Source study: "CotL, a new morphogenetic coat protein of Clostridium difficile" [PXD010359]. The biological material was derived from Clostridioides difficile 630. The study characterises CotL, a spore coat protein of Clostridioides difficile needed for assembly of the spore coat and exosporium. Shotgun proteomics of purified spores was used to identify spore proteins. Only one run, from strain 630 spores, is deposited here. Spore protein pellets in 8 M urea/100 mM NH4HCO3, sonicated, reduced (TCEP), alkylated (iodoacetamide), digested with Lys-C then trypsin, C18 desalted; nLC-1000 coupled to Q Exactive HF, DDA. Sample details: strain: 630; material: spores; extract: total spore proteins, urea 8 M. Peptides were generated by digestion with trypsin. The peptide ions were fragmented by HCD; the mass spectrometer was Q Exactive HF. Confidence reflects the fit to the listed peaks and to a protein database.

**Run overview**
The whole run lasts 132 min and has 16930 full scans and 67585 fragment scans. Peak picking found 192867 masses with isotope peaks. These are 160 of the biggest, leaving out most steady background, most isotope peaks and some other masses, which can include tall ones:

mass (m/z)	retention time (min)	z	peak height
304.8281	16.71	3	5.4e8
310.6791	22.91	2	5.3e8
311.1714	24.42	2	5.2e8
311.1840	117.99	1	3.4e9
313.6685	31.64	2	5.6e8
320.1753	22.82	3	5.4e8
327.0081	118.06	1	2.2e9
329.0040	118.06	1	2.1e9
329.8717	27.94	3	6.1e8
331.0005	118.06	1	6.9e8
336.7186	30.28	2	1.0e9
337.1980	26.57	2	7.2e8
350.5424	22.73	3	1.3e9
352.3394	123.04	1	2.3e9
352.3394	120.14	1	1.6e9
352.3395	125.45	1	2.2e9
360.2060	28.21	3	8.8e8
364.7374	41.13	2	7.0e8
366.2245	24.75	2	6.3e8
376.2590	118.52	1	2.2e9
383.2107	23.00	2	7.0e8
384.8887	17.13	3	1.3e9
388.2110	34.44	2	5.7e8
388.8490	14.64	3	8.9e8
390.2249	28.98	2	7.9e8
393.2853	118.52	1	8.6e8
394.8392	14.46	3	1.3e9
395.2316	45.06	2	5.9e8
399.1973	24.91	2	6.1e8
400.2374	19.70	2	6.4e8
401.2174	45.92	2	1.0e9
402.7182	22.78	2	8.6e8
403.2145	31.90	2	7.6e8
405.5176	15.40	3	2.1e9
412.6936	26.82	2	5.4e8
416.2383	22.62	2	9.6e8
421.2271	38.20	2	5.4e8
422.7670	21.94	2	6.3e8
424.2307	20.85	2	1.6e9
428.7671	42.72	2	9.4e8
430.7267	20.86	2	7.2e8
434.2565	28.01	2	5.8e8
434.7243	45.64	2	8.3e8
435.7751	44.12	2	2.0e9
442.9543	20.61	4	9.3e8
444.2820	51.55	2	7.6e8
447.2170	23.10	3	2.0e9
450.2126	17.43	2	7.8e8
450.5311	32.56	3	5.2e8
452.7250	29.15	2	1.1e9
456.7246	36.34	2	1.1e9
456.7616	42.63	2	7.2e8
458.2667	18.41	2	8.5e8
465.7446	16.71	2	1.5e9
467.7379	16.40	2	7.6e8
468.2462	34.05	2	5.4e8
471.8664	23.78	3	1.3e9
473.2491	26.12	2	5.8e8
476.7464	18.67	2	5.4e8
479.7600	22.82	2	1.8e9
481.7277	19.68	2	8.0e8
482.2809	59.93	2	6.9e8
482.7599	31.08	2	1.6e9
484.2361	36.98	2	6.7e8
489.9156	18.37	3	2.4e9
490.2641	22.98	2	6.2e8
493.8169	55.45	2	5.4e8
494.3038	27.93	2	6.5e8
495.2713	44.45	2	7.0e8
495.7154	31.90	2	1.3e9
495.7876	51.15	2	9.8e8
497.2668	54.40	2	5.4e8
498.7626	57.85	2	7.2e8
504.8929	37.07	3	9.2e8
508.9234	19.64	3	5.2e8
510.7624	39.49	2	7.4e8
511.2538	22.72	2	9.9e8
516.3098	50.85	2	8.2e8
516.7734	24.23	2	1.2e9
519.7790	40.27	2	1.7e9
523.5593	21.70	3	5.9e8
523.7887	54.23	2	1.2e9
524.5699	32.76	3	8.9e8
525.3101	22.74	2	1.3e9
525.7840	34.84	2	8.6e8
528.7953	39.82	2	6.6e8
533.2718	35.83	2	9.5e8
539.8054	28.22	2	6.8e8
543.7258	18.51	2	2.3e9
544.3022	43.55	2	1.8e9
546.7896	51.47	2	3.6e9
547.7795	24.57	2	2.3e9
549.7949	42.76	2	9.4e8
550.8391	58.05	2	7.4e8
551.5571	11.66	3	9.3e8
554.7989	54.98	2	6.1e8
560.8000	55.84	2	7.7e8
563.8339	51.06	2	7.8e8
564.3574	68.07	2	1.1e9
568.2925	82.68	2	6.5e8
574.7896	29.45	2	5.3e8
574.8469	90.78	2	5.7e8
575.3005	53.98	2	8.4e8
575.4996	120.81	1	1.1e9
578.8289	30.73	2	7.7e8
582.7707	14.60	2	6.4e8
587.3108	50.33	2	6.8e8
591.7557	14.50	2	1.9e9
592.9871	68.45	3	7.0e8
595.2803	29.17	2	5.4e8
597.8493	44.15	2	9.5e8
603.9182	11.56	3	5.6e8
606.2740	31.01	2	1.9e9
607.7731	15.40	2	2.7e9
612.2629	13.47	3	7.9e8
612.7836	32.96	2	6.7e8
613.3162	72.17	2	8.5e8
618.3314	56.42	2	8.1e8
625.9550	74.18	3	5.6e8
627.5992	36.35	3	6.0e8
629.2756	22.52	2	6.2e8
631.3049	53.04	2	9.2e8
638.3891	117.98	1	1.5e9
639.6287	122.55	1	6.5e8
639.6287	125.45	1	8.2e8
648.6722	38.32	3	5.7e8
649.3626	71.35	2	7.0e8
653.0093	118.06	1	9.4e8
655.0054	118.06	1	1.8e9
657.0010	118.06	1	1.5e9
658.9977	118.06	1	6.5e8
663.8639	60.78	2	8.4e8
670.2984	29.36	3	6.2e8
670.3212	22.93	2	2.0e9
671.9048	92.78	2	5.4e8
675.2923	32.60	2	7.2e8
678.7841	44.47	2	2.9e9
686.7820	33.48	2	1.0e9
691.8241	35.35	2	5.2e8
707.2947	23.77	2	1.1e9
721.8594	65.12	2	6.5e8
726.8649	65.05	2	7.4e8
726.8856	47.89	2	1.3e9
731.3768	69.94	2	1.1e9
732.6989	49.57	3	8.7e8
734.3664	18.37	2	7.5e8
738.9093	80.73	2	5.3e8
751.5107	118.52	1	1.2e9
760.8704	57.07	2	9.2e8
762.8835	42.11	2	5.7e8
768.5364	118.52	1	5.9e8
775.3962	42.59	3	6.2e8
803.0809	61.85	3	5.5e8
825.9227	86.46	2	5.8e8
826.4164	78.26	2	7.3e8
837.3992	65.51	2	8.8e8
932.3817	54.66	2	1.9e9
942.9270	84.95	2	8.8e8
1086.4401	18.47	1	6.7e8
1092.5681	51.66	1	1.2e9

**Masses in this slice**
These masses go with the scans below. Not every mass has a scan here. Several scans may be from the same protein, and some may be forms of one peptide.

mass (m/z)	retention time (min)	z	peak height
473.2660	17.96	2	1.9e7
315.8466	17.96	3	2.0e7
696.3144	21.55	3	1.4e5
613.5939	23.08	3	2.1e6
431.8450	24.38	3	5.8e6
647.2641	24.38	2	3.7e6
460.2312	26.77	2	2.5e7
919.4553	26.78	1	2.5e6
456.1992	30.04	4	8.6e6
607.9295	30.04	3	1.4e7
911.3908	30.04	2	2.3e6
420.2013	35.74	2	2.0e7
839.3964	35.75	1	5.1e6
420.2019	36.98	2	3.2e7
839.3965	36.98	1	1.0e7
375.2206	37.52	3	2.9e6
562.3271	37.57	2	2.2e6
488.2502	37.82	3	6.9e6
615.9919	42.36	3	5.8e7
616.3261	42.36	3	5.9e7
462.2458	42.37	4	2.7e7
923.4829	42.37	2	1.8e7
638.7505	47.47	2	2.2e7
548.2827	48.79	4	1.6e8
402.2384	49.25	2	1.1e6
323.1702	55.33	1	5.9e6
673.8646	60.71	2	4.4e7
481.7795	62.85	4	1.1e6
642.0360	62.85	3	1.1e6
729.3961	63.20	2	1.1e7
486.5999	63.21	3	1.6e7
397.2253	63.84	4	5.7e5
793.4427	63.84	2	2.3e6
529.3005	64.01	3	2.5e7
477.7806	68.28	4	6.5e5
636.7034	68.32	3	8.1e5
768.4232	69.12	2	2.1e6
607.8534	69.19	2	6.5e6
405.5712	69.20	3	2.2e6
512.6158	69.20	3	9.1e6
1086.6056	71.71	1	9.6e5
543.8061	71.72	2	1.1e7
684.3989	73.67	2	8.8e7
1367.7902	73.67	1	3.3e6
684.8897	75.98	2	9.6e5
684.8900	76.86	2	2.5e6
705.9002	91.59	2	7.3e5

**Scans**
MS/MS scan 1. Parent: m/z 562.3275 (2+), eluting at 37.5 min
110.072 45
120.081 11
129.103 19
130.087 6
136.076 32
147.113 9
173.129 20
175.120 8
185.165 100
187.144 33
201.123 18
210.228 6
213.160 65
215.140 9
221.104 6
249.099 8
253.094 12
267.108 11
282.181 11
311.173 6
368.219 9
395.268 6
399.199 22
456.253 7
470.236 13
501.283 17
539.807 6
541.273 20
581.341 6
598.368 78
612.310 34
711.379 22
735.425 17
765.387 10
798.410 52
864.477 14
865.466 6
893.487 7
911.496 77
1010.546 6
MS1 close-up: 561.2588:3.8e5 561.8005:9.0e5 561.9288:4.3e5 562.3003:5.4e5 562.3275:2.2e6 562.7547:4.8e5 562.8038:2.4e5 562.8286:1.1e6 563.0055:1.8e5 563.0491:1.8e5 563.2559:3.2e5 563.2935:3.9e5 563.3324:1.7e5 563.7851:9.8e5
Explained peaks:
y1: 147.113
y3: 399.199
y4: 470.236
y5: 541.273
y6: 612.310
y7: 711.379
y8: 798.410
y9: 911.496
y9(2+): 456.253
b2: 213.160
y1-18: 129.103
y1-17: 130.087
y9-18: 893.487
b4-18: 395.268
a2: 185.165
internal-LS-28: 173.129
internal-LS: 201.123
internal-HD: 253.094
immonium H: 110.072
Rank 1: IVLSVAAAHDK [99%]

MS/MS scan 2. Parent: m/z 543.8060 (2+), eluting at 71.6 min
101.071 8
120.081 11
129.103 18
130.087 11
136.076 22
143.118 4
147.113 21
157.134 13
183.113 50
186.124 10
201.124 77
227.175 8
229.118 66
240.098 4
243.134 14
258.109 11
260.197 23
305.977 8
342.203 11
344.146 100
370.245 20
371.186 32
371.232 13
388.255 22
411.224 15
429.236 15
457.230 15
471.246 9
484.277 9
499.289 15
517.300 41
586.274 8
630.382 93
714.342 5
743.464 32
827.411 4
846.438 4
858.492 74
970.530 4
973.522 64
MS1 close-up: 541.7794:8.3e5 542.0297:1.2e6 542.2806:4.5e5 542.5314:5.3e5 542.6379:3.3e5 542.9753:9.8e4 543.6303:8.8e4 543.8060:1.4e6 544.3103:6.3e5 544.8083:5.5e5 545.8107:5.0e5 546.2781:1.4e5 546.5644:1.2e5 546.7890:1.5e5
Explained peaks:
y1: 147.113
y2: 260.197
y3: 388.255
y4: 517.300
y5: 630.382
y6: 743.464
y7: 858.492
y8: 973.522
b2: 229.118
b3: 344.146
b4: 457.230
b7: 827.411
y1-18: 129.103
y1-17: 130.087
y3-18: 370.245
y3-17: 371.232
y4-18: 499.289
a2: 201.124
a4: 429.236
internal-IL: 227.175
internal-EQ-18: 240.098
internal-LE: 243.134
internal-EQ: 258.109
internal-DIL: 342.203
internal-DILE: 471.246
internal-ILEQ: 484.277
immonium Q: 101.071
Rank 1: LDDILEQLK [99%]

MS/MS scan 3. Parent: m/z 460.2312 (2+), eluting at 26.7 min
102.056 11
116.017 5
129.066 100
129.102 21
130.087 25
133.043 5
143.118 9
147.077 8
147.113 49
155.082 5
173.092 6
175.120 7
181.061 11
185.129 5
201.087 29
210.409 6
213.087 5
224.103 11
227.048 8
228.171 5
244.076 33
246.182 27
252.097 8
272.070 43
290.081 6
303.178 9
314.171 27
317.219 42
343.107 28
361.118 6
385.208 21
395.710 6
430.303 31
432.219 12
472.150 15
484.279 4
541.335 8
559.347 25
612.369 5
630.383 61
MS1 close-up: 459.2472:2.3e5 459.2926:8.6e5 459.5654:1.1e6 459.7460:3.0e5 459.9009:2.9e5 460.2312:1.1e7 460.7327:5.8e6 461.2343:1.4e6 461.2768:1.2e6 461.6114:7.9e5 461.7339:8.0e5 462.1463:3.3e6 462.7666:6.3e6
Explained peaks:
y1: 147.113
y2: 246.182
y3: 317.219
y4: 430.303
y5: 559.347
y6: 630.383
y7(2+): 395.710
b2: 290.081
b3: 361.118
y1-18: 129.102
y1-17: 130.087
y2-18: 228.171
y5-18: 541.335
y6-18: 612.369
b2-18: 272.070
b3-18: 343.107
b4-18: 472.150
a1: 102.056
internal-AE-28: 173.092
internal-IA: 185.129
internal-AE: 201.087
internal-AEI: 314.171
internal-AEIA: 385.208
immonium C(cam): 133.043
Rank 1: EC(cam)AEIAVK [99%]

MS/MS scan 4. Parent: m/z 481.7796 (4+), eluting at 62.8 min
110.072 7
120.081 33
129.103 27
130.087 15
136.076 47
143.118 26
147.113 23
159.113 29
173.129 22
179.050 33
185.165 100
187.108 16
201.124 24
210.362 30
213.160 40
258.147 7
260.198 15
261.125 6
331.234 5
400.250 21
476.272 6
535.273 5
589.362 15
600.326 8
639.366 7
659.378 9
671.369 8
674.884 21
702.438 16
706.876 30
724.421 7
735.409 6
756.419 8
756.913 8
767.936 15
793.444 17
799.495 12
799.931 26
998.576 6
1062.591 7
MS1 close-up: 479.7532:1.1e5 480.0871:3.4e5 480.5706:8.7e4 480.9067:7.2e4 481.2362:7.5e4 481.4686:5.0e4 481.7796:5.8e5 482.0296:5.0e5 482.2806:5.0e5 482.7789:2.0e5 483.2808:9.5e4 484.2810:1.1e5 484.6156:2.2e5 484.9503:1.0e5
Explained peaks:
y1: 147.113
y2: 260.198
y3: 331.234
y9: 1062.591
y10(2+): 600.326
y12(2+): 671.369
y13(2+): 706.876
y14(2+): 756.419
y15(2+): 799.931
b2: 213.160
y1-18: 129.103
y1-17: 130.087
y12-64(2+): 639.366
y13-64(2+): 674.884
y14-64(2+): 724.421
y15-64(2+): 767.936
a2: 185.165
internal-SVA: 258.147
immonium H: 110.072
Rank 1: IVLSVAAAHDKEVLM(ox)AIK [99%]

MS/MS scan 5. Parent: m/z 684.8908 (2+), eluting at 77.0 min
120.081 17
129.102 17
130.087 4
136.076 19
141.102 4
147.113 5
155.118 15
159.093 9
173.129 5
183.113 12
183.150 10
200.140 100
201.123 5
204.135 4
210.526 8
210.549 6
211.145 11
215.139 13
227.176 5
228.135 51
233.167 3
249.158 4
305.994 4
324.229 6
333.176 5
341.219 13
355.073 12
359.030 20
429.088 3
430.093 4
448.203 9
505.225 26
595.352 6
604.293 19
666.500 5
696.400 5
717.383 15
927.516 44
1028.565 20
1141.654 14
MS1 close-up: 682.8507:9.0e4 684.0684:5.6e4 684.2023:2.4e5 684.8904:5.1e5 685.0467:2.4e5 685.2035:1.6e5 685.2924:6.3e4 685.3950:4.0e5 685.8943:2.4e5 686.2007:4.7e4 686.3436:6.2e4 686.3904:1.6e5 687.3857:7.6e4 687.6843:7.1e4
Explained peaks:
y1: 147.113
y2: 204.135
y3: 333.176
y4: 448.203
y5: 505.225
y6: 604.293
y7: 717.383
y9: 927.516
y10: 1028.565
y11: 1141.654
b2: 228.135
b3: 341.219
y1-18: 129.102
y1-17: 130.087
a2: 200.140
internal-PI-28: 183.150
internal-PI: 211.145
internal-IT: 215.139
internal-II: 227.176
internal-PIL: 324.229
Rank 1: NIITPILVGN(deam)EGK [99%]

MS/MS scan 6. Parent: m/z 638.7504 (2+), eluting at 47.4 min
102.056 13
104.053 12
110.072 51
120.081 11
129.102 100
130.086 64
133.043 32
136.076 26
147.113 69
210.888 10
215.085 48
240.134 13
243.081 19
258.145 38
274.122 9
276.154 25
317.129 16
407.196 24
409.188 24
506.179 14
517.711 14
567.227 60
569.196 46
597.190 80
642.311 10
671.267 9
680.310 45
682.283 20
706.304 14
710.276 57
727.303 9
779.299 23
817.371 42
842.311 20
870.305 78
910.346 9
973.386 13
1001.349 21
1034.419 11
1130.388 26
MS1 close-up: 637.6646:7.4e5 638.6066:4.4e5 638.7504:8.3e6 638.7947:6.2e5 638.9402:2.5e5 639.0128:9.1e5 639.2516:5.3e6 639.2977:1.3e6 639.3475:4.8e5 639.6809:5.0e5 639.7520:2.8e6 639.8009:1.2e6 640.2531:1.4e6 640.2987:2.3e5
Explained peaks:
y1: 147.113
y2: 276.154
y3: 407.196
y4: 567.227
y5: 680.310
y6: 817.371
y6(2+): 409.188
y8: 1034.419
y8(2+): 517.711
b2: 243.081
b5: 597.190
b6: 710.276
b7: 870.305
b8: 1001.349
b9: 1130.388
y1-18: 129.102
y1-17: 130.086
y2-18: 258.145
a2: 215.085
a5: 569.196
a6: 682.283
a7: 842.311
internal-LC(cam): 274.122
internal-VGC(cam): 317.129
immonium E: 102.056
immonium M: 104.053
immonium H: 110.072
immonium C(cam): 133.043
Rank 1: C(pyrocam)VGC(cam)HLC(cam)MEK [75%]

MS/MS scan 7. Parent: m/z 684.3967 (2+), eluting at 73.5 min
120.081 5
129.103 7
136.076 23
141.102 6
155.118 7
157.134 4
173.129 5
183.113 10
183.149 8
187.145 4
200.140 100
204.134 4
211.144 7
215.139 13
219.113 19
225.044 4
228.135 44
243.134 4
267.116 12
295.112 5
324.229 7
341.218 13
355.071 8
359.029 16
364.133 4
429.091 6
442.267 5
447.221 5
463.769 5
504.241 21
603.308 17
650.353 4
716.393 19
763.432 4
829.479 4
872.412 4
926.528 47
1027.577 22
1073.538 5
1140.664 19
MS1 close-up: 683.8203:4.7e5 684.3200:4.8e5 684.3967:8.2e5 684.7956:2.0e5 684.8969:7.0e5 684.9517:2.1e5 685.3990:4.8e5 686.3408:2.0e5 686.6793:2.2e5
Compared with scan 5, the neutral mass is about 0.99 Da lighter. Recurring here: scan 5's b2, b3 and y2. Shifted by that mass: that scan's y4 to 447.221, y5 to 504.241, y6 to 603.308, y7 to 716.393, y9 to 926.528.
Explained peaks:
y2: 204.134
y4: 447.221
y5: 504.241
y6: 603.308
y7: 716.393
y8: 829.479
y9: 926.528
y9(2+): 463.769
y10: 1027.577
y11: 1140.664
b2: 228.135
b3: 341.218
b4: 442.267
y1-18: 129.103
a2: 200.140
internal-PI-28: 183.149
internal-IT-28: 187.145
internal-PI: 211.144
internal-IT: 215.139
internal-PIL: 324.229
Rank 1: NIITPILVGNEGK [99%]

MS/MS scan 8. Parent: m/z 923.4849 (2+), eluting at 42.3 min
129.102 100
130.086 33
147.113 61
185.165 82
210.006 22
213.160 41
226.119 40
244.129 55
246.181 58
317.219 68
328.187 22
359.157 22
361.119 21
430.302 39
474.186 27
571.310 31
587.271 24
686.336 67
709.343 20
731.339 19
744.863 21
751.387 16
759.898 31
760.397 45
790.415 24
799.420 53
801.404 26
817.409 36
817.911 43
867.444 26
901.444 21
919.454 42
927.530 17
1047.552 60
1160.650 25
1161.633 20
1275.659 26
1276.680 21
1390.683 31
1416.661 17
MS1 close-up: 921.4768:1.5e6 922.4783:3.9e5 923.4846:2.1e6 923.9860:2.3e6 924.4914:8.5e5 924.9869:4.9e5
Compared with scan 3, this peptide measures about 926.51 Da heavier. Shared peaks include that scan's y1, y2, y3 and y4.
Explained peaks:
y1: 147.113
y2: 246.181
y3: 317.219
y4: 430.302
y7: 790.415
y8: 919.454
y9: 1047.552
y11: 1275.659
y12: 1390.683
y13(2+): 759.898
y14(2+): 817.409
b2: 213.160
b3: 328.187
b5: 571.310
b6: 686.336
b7: 799.420
b12: 1416.661
y1-18: 129.102
y1-17: 130.086
y8-18: 901.444
y13-17(2+): 751.387
a2: 185.165
internal-DK: 244.129
internal-DKD: 359.157
internal-EC(cam)A: 361.119
internal-DKDD: 474.186
y13(2+)+i: 760.397
y14(2+)+i: 817.911
Rank 1: IVDKDDIKEC(cam)AEIAVK [99%]

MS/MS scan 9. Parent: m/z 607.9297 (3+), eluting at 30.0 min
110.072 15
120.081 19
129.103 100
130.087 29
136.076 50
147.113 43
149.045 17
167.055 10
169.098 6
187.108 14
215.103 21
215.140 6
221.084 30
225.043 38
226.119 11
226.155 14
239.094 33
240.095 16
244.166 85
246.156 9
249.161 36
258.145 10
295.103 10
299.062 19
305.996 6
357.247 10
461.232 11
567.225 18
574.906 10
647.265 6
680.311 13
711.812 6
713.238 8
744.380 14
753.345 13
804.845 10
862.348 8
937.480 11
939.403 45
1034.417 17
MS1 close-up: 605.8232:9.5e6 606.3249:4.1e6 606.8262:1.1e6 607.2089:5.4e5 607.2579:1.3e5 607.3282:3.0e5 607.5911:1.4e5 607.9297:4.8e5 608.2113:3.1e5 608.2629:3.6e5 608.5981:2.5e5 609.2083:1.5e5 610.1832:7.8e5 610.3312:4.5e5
Explained peaks:
y1: 147.113
y4: 567.225
y5: 680.311
y8: 1034.417
y10(2+): 647.265
y14(3+): 574.906
b2: 215.103
y1-18: 129.103
y1-17: 130.087
a2: 187.108
a3: 258.145
immonium H: 110.072
Rank 1: VDADKC(cam)VGC(cam)HLC(cam)MEK [90%]

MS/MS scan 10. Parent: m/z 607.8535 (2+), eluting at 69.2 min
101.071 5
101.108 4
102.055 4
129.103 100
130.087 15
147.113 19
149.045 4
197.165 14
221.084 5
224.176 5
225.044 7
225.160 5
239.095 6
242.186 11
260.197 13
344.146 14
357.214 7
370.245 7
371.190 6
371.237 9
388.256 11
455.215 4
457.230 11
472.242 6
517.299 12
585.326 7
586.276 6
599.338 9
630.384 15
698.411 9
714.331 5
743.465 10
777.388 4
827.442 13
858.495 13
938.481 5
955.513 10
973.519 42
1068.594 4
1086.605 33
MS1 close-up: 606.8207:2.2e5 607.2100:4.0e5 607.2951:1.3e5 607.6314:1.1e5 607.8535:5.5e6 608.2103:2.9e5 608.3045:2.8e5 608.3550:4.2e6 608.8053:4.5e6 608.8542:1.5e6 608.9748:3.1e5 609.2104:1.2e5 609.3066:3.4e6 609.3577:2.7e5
Against scan 2, this peptide measures about 128.10 Da heavier. Recurring here: scan 2's y1, y2, y3, y4, y5, y6, y7 and y8. Moved by the same mass: that scan's b2 to 357.214 (b3 here), b3 to 472.242 (b4 here), b4 to 585.326 (b5 here), b7 to 955.513 (b8 here).
Explained peaks:
y1: 147.113
y2: 260.197
y3: 388.256
y4: 517.299
y5: 630.384
y6: 743.465
y7: 858.495
y8: 973.519
y9: 1086.605
b2: 242.186
b3: 357.214
b4: 472.242
b5: 585.326
b6: 698.411
b8: 955.513
b9: 1068.594
y1-18: 129.103
y1-17: 130.087
y3-18: 370.245
b2-18: 224.176
b2-17: 225.160
b4-17: 455.215
b8-17: 938.481
a1: 101.108
parent-17(2+): 599.338
internal-LDD: 344.146
internal-LEQ: 371.190
internal-LDDI: 457.230
immonium Q: 101.071
immonium E: 102.055
Rank 1: KLDDILEQLK [99%]

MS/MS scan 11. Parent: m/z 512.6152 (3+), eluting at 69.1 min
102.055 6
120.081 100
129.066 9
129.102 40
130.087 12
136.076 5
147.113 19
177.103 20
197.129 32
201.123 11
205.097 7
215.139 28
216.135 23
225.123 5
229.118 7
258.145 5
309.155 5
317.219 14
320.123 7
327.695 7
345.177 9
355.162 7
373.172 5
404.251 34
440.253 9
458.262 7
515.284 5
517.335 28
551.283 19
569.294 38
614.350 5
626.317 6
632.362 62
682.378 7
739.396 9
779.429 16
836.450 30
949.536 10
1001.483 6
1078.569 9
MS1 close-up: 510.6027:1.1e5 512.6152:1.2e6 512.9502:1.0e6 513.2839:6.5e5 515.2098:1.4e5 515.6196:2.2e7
Explained peaks:
y1: 147.113
y3: 317.219
y4: 404.251
y5: 517.335
y6: 632.362
y7: 779.429
y8: 836.450
y9: 949.536
y10: 1078.569
b4: 458.262
y1-18: 129.102
y1-17: 130.087
y6-18: 614.350
b2-18: 225.123
b4-18: 440.253
b5-18: 569.294
b6-18: 682.378
b7-18: 739.396
a1: 102.055
a2: 215.139
internal-GF-28: 177.103
internal-IS: 201.123
internal-GF: 205.097
internal-SK: 216.135
internal-DL: 229.118
internal-KE: 258.145
internal-GFD: 320.123
internal-SKE: 345.177
internal-DLSG: 373.172
immonium F: 120.081
Rank 1: EISKEIGFDLSGIK [99%]

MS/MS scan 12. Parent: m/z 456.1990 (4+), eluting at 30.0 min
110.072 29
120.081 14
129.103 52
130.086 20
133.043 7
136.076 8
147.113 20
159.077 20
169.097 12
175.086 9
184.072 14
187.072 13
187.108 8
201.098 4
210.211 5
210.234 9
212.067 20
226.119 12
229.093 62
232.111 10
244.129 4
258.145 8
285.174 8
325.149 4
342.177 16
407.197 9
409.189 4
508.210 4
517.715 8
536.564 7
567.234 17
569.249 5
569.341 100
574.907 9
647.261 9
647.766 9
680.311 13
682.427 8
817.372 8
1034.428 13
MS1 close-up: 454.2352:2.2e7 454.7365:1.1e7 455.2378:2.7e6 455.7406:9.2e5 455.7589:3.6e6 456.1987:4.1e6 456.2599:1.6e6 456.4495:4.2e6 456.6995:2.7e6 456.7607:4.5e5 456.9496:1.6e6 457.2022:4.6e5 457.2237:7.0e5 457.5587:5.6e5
Same neutral mass as scan 9, at another charge and at about the same time. The peaks in common include that scan's y1, y4, y5, y8, y10(2+) and y14(3+).
Explained peaks:
y1: 147.113
y3: 407.197
y4: 567.234
y5: 680.311
y6: 817.372
y6(2+): 409.189
y8: 1034.428
y8(2+): 517.715
y10(2+): 647.261
y13(3+): 536.564
y14(3+): 574.907
y1-18: 129.103
y1-17: 130.086
a2: 187.108
a3: 258.145
immonium H: 110.072
immonium C(cam): 133.043
y10(2+)+i: 647.766
Rank 1: VDADKC(cam)VGC(cam)HLC(cam)MEK [99%]

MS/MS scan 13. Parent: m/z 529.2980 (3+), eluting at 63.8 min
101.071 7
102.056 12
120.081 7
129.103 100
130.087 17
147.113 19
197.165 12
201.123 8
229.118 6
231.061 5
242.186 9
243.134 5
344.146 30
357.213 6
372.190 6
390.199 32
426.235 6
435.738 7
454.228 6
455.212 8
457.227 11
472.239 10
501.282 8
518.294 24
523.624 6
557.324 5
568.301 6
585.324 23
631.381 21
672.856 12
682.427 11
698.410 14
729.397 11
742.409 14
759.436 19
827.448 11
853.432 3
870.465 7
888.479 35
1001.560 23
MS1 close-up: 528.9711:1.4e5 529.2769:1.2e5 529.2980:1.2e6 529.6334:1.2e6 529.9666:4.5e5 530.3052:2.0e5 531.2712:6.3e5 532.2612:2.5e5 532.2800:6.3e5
Compared with scan 10, the neutral mass is about 371.18 Da heavier. The peaks in common include scan 10's b2, b3, b4, b5, b6 and y1. Shifted by that mass: that scan's y2 to 631.381 (y6 here), y3 to 759.436 (y7 here), y4 to 888.479 (y8 here), y5 to 1001.560 (y9 here).
Explained peaks:
y1: 147.113
y4: 390.199
y5: 518.294
y6: 631.381
y7: 759.436
y8: 888.479
y9: 1001.560
y9(2+): 501.282
y12(2+): 672.856
y13(2+): 729.397
b2: 242.186
b3: 357.213
b4: 472.239
b5: 585.324
b6: 698.410
b7: 827.448
y1-18: 129.103
y1-17: 130.087
y4-18: 372.190
y7-17: 742.409
y8-18: 870.465
y8-18(2+): 435.738
b4-18: 454.228
b4-17: 455.212
b5-17: 568.301
parent-17(3+): 523.624
internal-LD-28: 201.123
internal-LD: 229.118
internal-DD: 231.061
internal-LE: 243.134
internal-LDD: 344.146
internal-LDDI: 457.227
immonium Q: 101.071
immonium E: 102.056
Rank 1: KLDDILEQLKGGEK [99%]

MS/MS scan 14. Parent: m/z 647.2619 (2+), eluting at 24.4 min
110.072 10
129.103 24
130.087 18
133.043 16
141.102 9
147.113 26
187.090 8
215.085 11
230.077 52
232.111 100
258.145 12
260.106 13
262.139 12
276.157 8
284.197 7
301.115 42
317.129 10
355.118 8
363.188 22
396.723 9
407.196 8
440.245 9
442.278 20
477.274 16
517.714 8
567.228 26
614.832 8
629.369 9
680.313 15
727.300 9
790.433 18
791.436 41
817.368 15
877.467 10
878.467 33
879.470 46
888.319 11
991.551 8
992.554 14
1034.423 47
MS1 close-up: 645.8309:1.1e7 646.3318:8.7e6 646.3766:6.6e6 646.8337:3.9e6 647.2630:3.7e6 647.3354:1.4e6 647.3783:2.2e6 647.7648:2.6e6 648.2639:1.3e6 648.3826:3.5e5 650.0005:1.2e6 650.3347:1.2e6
Against scan 12, this peptide measures about 528.26 Da lighter. Shared peaks include scan 12's y1, y3, y4, y5, y6, y8 and y8(2+).
Explained peaks:
y1: 147.113
y2: 276.157
y3: 407.196
y4: 567.228
y5: 680.313
y6: 817.368
y8: 1034.423
y8(2+): 517.714
b2: 260.106
b3: 317.129
b6: 727.300
y1-18: 129.103
y1-17: 130.087
y2-18: 258.145
a1: 133.043
a2: 232.111
internal-GC(cam)H: 355.118
immonium H: 110.072
Rank 1: C(cam)VGC(cam)HLC(cam)MEK [99%]
Apparently also in the isolation window: DNALSPNHPVAR, 2+, precursor 645.83. Ions: b2 230.077, b3 301.115, y4 442.278, y7 790.433, y8 877.467

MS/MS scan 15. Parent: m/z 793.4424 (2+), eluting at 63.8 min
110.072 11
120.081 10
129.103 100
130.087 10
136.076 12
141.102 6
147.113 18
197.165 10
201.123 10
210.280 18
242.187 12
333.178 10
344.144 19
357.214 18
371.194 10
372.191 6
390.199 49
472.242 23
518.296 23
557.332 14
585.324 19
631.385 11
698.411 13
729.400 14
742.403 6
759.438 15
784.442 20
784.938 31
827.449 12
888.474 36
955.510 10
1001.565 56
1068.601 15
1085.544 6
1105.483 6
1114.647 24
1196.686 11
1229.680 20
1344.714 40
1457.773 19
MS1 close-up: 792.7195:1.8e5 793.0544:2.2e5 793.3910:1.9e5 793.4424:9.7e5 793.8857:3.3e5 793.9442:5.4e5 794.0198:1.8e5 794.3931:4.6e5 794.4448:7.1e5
The same neutral mass as scan 13, in a different charge state and at about the same time. The peaks in common include that scan's y1, y4, y5, y6, y7, y8, y9 and y13(2+).
Explained peaks:
y1: 147.113
y3: 333.178
y4: 390.199
y5: 518.296
y6: 631.385
y7: 759.438
y8: 888.474
y9: 1001.565
y10: 1114.647
y11: 1229.680
y12: 1344.714
y13: 1457.773
y13(2+): 729.400
b2: 242.187
b3: 357.214
b4: 472.242
b5: 585.324
b6: 698.411
b7: 827.449
b8: 955.510
b9: 1068.601
b10: 1196.686
y1-18: 129.103
y1-17: 130.087
y4-18: 372.191
y7-17: 742.403
a5: 557.332
parent-18(2+): 784.442
parent-17(2+): 784.938
internal-LDD: 344.144
internal-LEQ: 371.194
Rank 1: KLDDILEQLKGGEK [99%]

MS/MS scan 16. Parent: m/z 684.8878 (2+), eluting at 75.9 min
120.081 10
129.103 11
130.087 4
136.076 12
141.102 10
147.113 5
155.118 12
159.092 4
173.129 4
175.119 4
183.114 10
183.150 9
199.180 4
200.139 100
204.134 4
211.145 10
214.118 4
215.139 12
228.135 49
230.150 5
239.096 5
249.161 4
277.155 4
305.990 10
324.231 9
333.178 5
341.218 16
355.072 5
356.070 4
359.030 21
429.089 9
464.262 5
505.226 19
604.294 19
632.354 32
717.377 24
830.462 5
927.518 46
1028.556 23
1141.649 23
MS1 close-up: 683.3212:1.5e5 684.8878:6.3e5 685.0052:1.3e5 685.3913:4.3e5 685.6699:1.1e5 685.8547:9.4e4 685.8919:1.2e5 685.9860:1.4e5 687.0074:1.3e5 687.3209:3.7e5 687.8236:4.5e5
The same precursor as scan 5. Shared peaks include that scan's y2, y3, y5, y6, y7, y9, y10 and y11.
Explained peaks:
y1: 147.113
y2: 204.134
y3: 333.178
y5: 505.226
y6: 604.294
y7: 717.377
y8: 830.462
y9: 927.518
y9(2+): 464.262
y10: 1028.556
y11: 1141.649
b2: 228.135
b3: 341.218
y1-18: 129.103
y1-17: 130.087
a2: 200.139
internal-PI-28: 183.150
internal-PI: 211.145
internal-IT: 215.139
internal-PIL: 324.231
Rank 1: NIITPILVGN(deam)EGK [98%]

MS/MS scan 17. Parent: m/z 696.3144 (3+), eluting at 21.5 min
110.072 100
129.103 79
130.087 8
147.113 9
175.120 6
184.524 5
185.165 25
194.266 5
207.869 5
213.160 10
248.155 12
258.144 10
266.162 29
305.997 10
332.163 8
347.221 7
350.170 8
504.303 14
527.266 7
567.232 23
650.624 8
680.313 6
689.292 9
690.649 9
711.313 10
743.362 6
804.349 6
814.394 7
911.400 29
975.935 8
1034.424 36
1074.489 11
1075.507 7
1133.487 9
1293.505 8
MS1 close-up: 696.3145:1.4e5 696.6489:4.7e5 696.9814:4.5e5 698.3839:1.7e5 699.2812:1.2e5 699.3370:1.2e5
Relative to scan 9, this peptide measures about 265.15 Da heavier. Recurring here: that scan's y1, y4, y5 and y8.
Explained peaks:
y1: 147.113
y4: 567.232
y5: 680.313
y8: 1034.424
y9: 1133.487
y10: 1293.505
y11(2+): 711.313
y13(2+): 804.349
y15(2+): 911.400
b2: 266.162
b9(2+): 527.266
y1-18: 129.103
y1-17: 130.087
y2-18: 258.144
b2-18: 248.155
b3-18: 347.221
parent-17(3+): 690.649
immonium H: 110.072
Rank 1: HKVDADKC(cam)VGC(cam)HLC(cam)MEK [99%]

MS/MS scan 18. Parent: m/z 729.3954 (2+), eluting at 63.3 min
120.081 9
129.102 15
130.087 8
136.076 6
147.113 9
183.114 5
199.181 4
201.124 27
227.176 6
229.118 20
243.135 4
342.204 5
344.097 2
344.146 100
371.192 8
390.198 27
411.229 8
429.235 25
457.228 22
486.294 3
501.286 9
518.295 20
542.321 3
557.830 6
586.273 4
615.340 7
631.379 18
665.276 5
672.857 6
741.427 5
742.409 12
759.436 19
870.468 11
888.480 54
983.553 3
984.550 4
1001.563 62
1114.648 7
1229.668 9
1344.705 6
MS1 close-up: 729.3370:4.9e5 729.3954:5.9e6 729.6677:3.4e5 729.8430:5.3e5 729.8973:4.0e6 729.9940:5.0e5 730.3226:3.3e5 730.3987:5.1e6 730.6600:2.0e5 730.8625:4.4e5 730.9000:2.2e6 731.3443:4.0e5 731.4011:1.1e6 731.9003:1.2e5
Relative to scan 15, the neutral mass is about 128.09 Da lighter. The peaks in common include that scan's y5, y6, y7, y8, y9, y10, y11 and y12. Moved by the same mass: scan 15's b3 to 229.118 (b2 here), b4 to 344.146 (b3 here), b5 to 457.228 (b4 here).
Explained peaks:
y1: 147.113
y4: 390.198
y5: 518.295
y6: 631.379
y7: 759.436
y8: 888.480
y9: 1001.563
y9(2+): 501.286
y10: 1114.648
y10(2+): 557.830
y11: 1229.668
y11(2+): 615.340
y12: 1344.705
y12(2+): 672.857
b2: 229.118
b3: 344.146
b4: 457.228
y1-18: 129.102
y1-17: 130.087
y7-18: 741.427
y7-17: 742.409
y8-18: 870.468
y9-18: 983.553
a2: 201.124
a4: 429.235
internal-IL-28: 199.181
internal-IL: 227.176
internal-LE: 243.135
internal-DIL: 342.204
internal-LEQ: 371.192
Rank 1: LDDILEQLKGGEK [99%]

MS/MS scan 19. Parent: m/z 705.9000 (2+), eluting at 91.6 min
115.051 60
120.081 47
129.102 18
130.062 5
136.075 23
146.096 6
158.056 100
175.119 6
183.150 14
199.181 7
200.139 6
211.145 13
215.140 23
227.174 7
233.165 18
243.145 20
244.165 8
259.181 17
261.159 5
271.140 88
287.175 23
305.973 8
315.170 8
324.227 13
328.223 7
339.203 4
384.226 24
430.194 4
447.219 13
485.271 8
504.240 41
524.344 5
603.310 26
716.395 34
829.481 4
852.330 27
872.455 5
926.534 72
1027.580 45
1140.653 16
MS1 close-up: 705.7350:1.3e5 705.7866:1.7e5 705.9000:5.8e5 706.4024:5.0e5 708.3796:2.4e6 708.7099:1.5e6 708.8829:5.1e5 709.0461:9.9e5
Compared with scan 7, the neutral mass is about 43.01 Da heavier. Shared peaks include scan 7's y4, y5, y6, y7, y8, y9, y10 and y11. Shifted by that mass: that scan's b2 to 271.140, b3 to 384.226, b4 to 485.271.
Explained peaks:
y4: 447.219
y5: 504.240
y6: 603.310
y7: 716.395
y8: 829.481
y9: 926.534
y10: 1027.580
y11: 1140.653
b1: 158.056
b2: 271.140
b3: 384.226
b4: 485.271
y1-18: 129.102
y3-18: 315.170
y4-17: 430.194
a1: 130.062
a2: 243.145
internal-PI-28: 183.150
internal-II-28: 199.181
internal-PI: 211.145
internal-IT: 215.140
internal-II: 227.174
internal-PIL: 324.227
internal-IIT: 328.223
Rank 1: (carb)-NIITPILVGNEGK [90%]

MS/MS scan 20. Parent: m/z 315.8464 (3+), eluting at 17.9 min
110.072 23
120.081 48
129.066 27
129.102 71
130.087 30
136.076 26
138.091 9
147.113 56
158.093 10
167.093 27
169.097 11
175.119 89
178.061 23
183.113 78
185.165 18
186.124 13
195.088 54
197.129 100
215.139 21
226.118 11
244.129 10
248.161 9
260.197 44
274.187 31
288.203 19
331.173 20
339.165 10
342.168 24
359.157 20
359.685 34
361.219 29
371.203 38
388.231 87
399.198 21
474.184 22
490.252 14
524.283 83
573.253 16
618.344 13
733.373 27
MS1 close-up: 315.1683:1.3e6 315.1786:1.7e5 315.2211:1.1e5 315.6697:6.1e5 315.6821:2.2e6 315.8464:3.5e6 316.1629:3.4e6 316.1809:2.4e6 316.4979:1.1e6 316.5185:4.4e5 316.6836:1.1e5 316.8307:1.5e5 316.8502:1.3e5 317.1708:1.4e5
Explained peaks:
y1: 147.113
y2: 260.197
y4: 490.252
y5: 618.344
y6: 733.373
y1-18: 129.102
y1-17: 130.087
a2: 185.165
Rank 1: IVDKDDIK [99%]

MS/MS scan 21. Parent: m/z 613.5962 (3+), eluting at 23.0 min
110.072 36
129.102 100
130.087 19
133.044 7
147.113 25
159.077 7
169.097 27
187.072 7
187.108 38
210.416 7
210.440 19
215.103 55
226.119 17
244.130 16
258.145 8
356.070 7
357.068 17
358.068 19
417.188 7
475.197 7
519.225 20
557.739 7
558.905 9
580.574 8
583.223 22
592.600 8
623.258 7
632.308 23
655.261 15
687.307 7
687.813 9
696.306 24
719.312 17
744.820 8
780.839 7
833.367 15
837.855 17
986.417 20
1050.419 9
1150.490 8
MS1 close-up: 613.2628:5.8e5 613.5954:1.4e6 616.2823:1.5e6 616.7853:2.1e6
Explained peaks:
y1: 147.113
y4: 583.223
y5: 696.306
y6: 833.367
y6(2+): 417.188
y8: 1050.419
y10(2+): 655.261
y11(2+): 719.312
b2: 215.103
y1-18: 129.102
y1-17: 130.087
y4-64: 519.225
y5-64: 632.308
y8-64: 986.417
y11-64(2+): 687.307
a2: 187.108
a3: 258.145
internal-DA-28: 159.077
internal-DA: 187.072
internal-DK: 244.130
internal-ADKC(cam): 475.197
immonium H: 110.072
immonium C(cam): 133.044
y11-64(2+)+i: 687.813
Rank 1: VDADKC(cam)VGC(cam)HLC(cam)M(ox)EK picked at isotope +1 [99%]

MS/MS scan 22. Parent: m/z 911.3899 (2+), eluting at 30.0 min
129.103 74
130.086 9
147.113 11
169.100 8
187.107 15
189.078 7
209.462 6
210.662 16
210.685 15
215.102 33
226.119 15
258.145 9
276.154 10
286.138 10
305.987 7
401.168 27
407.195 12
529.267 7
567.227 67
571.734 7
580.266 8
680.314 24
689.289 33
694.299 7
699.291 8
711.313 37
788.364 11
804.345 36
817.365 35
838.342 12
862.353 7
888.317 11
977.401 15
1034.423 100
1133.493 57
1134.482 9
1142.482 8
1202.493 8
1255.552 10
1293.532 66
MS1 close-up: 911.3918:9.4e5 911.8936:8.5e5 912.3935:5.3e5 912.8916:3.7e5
The same neutral mass as scan 12, at another charge and at about the same time. The peaks in common include scan 12's y1, y3, y4, y5, y6 and y8.
Explained peaks:
y1: 147.113
y2: 276.154
y3: 407.195
y4: 567.227
y5: 680.314
y6: 817.365
y7: 977.401
y8: 1034.423
y9: 1133.493
y10: 1293.532
y11(2+): 711.313
y13(2+): 804.345
b2: 215.102
b3: 286.138
b4: 401.168
b5: 529.267
b6: 689.289
b7: 788.364
b10: 1142.482
b10(2+): 571.734
b11: 1255.552
b14(2+): 838.342
y1-18: 129.103
y1-17: 130.086
b12-18(2+): 699.291
a2: 187.107
a3: 258.145
Rank 1: VDADKC(cam)VGC(cam)HLC(cam)MEK [99%]

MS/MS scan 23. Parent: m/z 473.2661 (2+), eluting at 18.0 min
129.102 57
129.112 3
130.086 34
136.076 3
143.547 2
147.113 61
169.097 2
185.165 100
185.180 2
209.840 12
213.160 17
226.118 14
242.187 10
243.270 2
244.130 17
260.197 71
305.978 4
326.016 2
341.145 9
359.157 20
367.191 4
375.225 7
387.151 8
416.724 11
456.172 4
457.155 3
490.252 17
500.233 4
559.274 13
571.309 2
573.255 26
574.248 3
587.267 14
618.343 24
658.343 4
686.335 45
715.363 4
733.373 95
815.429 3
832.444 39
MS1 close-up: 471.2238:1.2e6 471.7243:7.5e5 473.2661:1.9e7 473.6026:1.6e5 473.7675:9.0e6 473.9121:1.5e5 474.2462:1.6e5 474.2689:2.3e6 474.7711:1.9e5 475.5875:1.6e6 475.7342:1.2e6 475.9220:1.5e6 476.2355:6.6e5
The same neutral mass as scan 20, in a different charge state and at about the same time. The peaks in common include scan 20's y1, y2, y4, y5 and y6.
Explained peaks:
y1: 147.113
y2: 260.197
y3: 375.225
y4: 490.252
y5: 618.343
y6: 733.373
y6(2+): 367.191
y7: 832.444
y7(2+): 416.724
b2: 213.160
b5: 571.309
b6: 686.335
y1-18: 129.102
y1-17: 130.086
y2-18: 242.187
y6-18: 715.363
a2: 185.165
a6: 658.343
internal-DK: 244.130
internal-DKD: 359.157
Rank 1: IVDKDDIK [99%]

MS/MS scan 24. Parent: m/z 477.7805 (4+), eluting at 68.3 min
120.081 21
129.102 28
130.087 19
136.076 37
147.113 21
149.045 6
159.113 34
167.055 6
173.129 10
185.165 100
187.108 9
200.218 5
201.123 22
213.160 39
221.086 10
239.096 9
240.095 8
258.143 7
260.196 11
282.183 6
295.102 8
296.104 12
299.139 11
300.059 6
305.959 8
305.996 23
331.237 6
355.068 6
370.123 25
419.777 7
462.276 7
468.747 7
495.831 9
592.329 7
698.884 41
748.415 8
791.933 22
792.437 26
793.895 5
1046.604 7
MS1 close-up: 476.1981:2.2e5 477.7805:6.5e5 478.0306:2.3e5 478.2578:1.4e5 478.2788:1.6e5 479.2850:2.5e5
Against scan 4, this peptide measures about 16.00 Da lighter. Recurring here: that scan's b2, y1, y2 and y3. Moved by the same mass, divided by the ion's charge: scan 4's y9 to 1046.604, y10(2+) to 592.329, y13(2+) to 698.884, y14(2+) to 748.415, y15(2+) to 791.933.
Explained peaks:
y1: 147.113
y2: 260.196
y3: 331.237
y4: 462.276
y9: 1046.604
y10(2+): 592.329
y13(2+): 698.884
y14(2+): 748.415
y15(2+): 791.933
b2: 213.160
y1-18: 129.102
y1-17: 130.087
a2: 185.165
internal-SV-28: 159.113
internal-LS-28: 173.129
internal-SV: 187.108
internal-LS: 201.123
internal-KE: 258.143
y15(2+)+i: 792.437
Rank 1: IVLSVAAAHDKEVLMAIK [99%]

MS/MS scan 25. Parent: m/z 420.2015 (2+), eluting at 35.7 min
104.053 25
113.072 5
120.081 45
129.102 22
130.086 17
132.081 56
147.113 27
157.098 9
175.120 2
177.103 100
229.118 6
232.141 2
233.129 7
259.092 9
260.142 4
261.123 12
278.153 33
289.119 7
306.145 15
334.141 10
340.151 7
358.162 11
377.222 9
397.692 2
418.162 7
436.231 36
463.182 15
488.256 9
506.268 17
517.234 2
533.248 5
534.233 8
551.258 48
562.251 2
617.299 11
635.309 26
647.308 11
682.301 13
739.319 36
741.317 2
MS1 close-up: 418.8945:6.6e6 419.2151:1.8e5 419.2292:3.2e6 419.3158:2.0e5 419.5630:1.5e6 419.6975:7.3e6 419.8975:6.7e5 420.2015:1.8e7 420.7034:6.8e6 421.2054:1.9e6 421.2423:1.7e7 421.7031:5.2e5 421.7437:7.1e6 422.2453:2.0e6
Explained peaks:
y1: 147.113
y2: 278.153
y3: 377.222
b4: 463.182
b5: 562.251
y1-18: 129.102
y1-17: 130.086
y2-18: 260.142
y2-17: 261.123
internal-ADF: 334.141
immonium M: 104.053
immonium F: 120.081
Rank 1: EADFVMK [85%]

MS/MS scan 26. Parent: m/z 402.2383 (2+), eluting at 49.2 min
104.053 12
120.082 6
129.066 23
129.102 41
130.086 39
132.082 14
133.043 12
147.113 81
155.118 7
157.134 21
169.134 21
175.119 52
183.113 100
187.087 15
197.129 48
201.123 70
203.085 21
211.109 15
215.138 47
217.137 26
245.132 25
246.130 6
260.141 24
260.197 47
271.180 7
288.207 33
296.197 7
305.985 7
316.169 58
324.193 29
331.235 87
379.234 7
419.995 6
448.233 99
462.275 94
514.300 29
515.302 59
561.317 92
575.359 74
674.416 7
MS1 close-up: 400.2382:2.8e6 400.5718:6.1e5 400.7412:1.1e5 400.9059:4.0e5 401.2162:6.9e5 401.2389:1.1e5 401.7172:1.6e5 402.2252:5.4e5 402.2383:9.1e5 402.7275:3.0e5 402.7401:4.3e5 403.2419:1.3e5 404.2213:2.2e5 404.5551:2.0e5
Explained peaks:
y1: 147.113
y2: 260.197
y3: 331.235
y4: 462.275
y5: 575.359
y1-18: 129.102
y1-17: 130.086
b2-18: 211.109
b3-18: 324.193
a2: 201.123
internal-LMA: 316.169
immonium M: 104.053
Rank 1: EVLMAIK [50%] / EVLMALK [50%]
I/L variants: identical fragment masses.

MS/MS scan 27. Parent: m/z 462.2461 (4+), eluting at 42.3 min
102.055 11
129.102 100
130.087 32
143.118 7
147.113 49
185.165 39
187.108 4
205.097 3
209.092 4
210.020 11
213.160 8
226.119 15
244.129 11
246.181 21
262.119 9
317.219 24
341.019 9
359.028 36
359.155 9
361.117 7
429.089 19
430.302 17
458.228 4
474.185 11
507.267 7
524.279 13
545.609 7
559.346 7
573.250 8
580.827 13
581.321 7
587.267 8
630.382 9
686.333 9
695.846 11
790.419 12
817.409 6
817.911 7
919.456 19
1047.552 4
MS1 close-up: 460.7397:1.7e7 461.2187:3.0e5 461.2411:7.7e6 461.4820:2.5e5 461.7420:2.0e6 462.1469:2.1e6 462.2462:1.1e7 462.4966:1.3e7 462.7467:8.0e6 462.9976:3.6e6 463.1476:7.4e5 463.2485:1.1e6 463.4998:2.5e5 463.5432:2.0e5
Same neutral mass as scan 8, in a different charge state and at about the same time. The peaks in common include that scan's y1, y2, y3, y4, y7, y8, y9 and y14(2+).
Explained peaks:
y1: 147.113
y2: 246.181
y3: 317.219
y4: 430.302
y5: 559.346
y6: 630.382
y7: 790.419
y8: 919.456
y9: 1047.552
y9(2+): 524.279
y10(2+): 580.827
y12(2+): 695.846
y14(2+): 817.409
b2: 213.160
b6: 686.333
y1-18: 129.102
y1-17: 130.087
a2: 185.165
internal-DK: 244.129
internal-DKD: 359.155
internal-EC(cam)A: 361.117
internal-VDKD: 458.228
internal-DKDD: 474.185
immonium E: 102.055
y14(2+)+i: 817.911
Rank 1: IVDKDDIKEC(cam)AEIAVK [99%]

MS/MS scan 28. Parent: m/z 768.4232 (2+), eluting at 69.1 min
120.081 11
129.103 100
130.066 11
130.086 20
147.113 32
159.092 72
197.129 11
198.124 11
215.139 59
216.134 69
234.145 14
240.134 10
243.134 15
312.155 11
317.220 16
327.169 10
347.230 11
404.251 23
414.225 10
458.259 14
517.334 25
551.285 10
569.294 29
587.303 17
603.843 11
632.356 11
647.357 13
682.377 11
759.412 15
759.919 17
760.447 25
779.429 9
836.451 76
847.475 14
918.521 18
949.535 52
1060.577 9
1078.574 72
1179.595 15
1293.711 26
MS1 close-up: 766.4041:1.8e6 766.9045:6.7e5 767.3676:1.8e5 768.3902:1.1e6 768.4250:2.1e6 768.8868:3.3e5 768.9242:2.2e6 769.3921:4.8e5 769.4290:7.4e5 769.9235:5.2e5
The same neutral mass as scan 11, in a different charge state and at about the same time. The peaks in common include scan 11's y3, y4, y5, y6, y7, y8, y9 and y10.
Explained peaks:
y1: 147.113
y3: 317.220
y4: 404.251
y5: 517.334
y6: 632.356
y7: 779.429
y8: 836.451
y9: 949.535
y10: 1078.574
y11(2+): 603.843
y12: 1293.711
y12(2+): 647.357
b2: 243.134
b4: 458.259
b5: 587.303
y1-18: 129.103
y1-17: 130.086
y10-18: 1060.577
b3-18: 312.155
b5-18: 569.294
b6-18: 682.377
a2: 215.139
parent-18(2+): 759.412
internal-SK-18: 198.124
internal-SK: 216.134
immonium F: 120.081
parent-18(2+)+i: 759.919
Rank 1: EISKEIGFDLSGIK [90%]

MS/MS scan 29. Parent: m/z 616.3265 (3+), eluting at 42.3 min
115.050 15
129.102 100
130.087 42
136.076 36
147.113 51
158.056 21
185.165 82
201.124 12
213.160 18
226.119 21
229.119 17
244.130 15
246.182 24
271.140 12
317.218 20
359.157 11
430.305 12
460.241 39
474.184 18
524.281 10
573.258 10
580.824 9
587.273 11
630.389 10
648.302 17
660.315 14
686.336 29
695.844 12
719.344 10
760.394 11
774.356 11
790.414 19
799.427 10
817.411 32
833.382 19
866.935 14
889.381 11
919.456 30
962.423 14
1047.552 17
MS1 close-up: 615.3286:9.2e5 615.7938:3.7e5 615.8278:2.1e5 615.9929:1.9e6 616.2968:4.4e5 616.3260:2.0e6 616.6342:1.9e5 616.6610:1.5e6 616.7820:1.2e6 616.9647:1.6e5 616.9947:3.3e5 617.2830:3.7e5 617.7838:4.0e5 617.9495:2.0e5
Explained peaks:
y1: 147.113
y2: 246.182
y3: 317.218
y4: 430.305
y6: 630.389
y7: 790.414
y8: 919.456
y9: 1047.552
y9(2+): 524.281
y10(2+): 580.824
y12(2+): 695.844
y14(2+): 817.411
b2: 213.160
b6: 686.336
b7: 799.427
y1-18: 129.102
y1-17: 130.087
a2: 185.165
internal-DI-28: 201.124
internal-DI: 229.119
internal-DK: 244.130
internal-DKD: 359.157
internal-DKDD: 474.184
Rank 1: IVDKDDIKEC(cam)AEIAVK picked at isotope +1 [99%]

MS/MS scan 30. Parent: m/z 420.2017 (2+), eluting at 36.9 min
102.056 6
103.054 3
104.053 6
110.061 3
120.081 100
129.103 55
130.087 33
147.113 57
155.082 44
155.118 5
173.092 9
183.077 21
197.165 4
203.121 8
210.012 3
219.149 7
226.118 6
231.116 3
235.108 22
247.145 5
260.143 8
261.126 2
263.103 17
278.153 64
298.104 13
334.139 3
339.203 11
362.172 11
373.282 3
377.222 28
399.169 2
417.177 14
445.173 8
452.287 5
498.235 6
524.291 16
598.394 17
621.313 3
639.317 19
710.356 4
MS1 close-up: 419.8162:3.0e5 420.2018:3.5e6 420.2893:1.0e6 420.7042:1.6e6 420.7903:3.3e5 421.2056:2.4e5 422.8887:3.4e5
Same precursor as scan 25. Shared peaks include that scan's y1, y2 and y3.
Explained peaks:
y1: 147.113
y2: 278.153
y3: 377.222
y4: 524.291
y5: 639.317
y6: 710.356
y1-18: 129.103
y1-17: 130.087
y2-18: 260.143
y2-17: 261.126
y5-18: 621.313
b2-18: 183.077
b3-18: 298.104
b4-18: 445.173
a1: 102.056
a2: 173.092
internal-VM-28: 203.121
internal-FV-28: 219.149
internal-VM: 231.116
internal-DF-28: 235.108
internal-FV: 247.145
internal-DF: 263.103
internal-ADF: 334.139
internal-DFV: 362.172
immonium M: 104.053
immonium F: 120.081
Rank 1: EADFVMK [99%]

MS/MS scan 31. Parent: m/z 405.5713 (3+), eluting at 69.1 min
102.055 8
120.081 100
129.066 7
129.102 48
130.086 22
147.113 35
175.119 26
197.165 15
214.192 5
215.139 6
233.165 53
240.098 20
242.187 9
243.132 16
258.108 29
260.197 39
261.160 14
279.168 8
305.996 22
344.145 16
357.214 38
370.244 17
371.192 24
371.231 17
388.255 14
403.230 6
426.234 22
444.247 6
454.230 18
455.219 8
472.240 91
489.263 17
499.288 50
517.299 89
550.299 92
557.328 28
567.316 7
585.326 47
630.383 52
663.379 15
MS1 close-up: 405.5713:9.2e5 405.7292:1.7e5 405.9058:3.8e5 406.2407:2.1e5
Same neutral mass as scan 10, in a different charge state and at about the same time. The peaks in common include that scan's b3, b4, b5, y1, y2, y3, y4 and y5.
Explained peaks:
y1: 147.113
y2: 260.197
y3: 388.255
y4: 517.299
y5: 630.383
b2: 242.187
b3: 357.214
b4: 472.240
b5: 585.326
y1-18: 129.102
y1-17: 130.086
y3-18: 370.244
y3-17: 371.231
y4-18: 499.288
b4-18: 454.230
b4-17: 455.219
b5-18: 567.316
a2: 214.192
a4: 444.247
a5: 557.328
internal-LE-28: 215.139
internal-EQ-18: 240.098
internal-LE: 243.132
internal-EQ: 258.108
internal-LDD: 344.145
internal-LEQ: 371.192
immonium E: 102.055
Rank 1: KLDDILEQLK [99%]

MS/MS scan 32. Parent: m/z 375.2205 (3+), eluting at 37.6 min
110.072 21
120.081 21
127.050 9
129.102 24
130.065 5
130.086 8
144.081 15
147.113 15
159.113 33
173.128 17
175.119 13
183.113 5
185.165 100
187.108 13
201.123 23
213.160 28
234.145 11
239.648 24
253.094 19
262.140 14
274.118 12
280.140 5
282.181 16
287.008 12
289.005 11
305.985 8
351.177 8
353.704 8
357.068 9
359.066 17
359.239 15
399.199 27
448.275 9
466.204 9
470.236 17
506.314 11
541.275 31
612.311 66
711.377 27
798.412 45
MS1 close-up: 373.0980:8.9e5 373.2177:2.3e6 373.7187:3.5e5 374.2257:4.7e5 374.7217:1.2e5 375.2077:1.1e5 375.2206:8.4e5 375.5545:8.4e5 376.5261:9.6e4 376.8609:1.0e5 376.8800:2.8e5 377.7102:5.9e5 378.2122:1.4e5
Same neutral mass as scan 1, in a different charge state and at about the same time. The peaks in common include that scan's b2, y1, y3, y4, y5, y6, y7 and y8.
Explained peaks:
y1: 147.113
y2: 262.140
y3: 399.199
y4: 470.236
y5: 541.275
y6: 612.311
y7: 711.377
y8: 798.412
b2: 213.160
y1-18: 129.102
y1-17: 130.086
a2: 185.165
internal-SV-28: 159.113
internal-LS-28: 173.128
internal-LS-18: 183.113
internal-SV: 187.108
internal-LS: 201.123
internal-HD: 253.094
internal-AAH: 280.140
internal-AAAH: 351.177
immonium H: 110.072
Rank 1: IVLSVAAAHDK [99%]

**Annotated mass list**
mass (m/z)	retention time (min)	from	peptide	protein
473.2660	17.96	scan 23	IVDKDDIK	ptb1
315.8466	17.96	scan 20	IVDKDDIK	ptb1
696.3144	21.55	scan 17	HKVDADKC(cam)VGC(cam)HLC(cam)MEK	rnfB
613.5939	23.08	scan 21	VDADKC(cam)VGC(cam)HLC(cam)M(ox)EK picked at isotope +1	rnfB
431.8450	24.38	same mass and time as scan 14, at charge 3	C(cam)VGC(cam)HLC(cam)MEK	rnfB
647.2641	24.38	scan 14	C(cam)VGC(cam)HLC(cam)MEK	rnfB
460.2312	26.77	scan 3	EC(cam)AEIAVK	ptb1
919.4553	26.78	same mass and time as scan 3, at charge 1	EC(cam)AEIAVK	ptb1
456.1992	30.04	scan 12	VDADKC(cam)VGC(cam)HLC(cam)MEK	rnfB
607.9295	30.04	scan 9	VDADKC(cam)VGC(cam)HLC(cam)MEK	rnfB
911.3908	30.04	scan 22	VDADKC(cam)VGC(cam)HLC(cam)MEK	rnfB
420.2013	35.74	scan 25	EADFVMK	ptb1
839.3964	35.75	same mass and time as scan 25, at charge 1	EADFVMK	ptb1
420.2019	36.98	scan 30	EADFVMK	ptb1
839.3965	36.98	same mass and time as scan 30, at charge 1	EADFVMK	ptb1
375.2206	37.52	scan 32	IVLSVAAAHDK	ptb1
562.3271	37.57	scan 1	IVLSVAAAHDK	ptb1
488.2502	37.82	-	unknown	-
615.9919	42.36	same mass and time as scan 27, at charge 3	IVDKDDIKEC(cam)AEIAVK	ptb1
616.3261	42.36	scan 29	IVDKDDIKEC(cam)AEIAVK picked at isotope +1	ptb1
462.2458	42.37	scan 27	IVDKDDIKEC(cam)AEIAVK	ptb1
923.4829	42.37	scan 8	IVDKDDIKEC(cam)AEIAVK	ptb1
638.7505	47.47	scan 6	C(pyrocam)VGC(cam)HLC(cam)MEK (uncertain)	rnfB, if the peptide is right
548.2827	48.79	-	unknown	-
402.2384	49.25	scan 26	EVLMAIK (I or L uncertain)	ptb1
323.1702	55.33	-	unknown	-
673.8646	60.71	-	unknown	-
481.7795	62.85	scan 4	IVLSVAAAHDKEVLM(ox)AIK	ptb1
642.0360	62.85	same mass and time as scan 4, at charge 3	IVLSVAAAHDKEVLM(ox)AIK	ptb1
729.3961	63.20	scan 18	LDDILEQLKGGEK	ptb1
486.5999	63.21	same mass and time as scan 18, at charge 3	LDDILEQLKGGEK	ptb1
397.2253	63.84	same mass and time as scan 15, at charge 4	KLDDILEQLKGGEK	ptb1
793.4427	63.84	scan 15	KLDDILEQLKGGEK	ptb1
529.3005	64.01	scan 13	KLDDILEQLKGGEK	ptb1
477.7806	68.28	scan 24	IVLSVAAAHDKEVLMAIK	ptb1
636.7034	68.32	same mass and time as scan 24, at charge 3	IVLSVAAAHDKEVLMAIK	ptb1
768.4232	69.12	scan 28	EISKEIGFDLSGIK	ptb1
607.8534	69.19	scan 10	KLDDILEQLK	ptb1
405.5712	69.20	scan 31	KLDDILEQLK	ptb1
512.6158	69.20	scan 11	EISKEIGFDLSGIK	ptb1
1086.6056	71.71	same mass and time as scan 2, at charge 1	LDDILEQLK	ptb1
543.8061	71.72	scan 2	LDDILEQLK	ptb1
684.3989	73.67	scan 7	NIITPILVGNEGK	ptb1
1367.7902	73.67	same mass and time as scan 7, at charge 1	NIITPILVGNEGK	ptb1
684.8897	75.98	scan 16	NIITPILVGN(deam)EGK	ptb1
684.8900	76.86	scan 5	NIITPILVGN(deam)EGK	ptb1
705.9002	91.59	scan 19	(carb)-NIITPILVGNEGK	ptb1

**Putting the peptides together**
- Scans 1, 2, 3, 4, 5, 7, 8, 10, 11, 13, 15, 16, 18, 19, 20, 23, 24, 25, 26, 27, 28, 29, 30, 31 and 32: 13 peptides of Phosphate butyryltransferase (Phosphotransbutyrylase) (ptb1, Q189Q9). These scans cover residues 4-35, 41-53, 56-85 and 91-97 of its 303 residues.
- Scans 9, 12, 14, 17, 21 and 22: 3 peptides of Ion-translocating oxidoreductase complex subunit B (rnfB, Q18B01). These scans cover residues 300-316 of its 325 residues. Scan 6 may belong here too.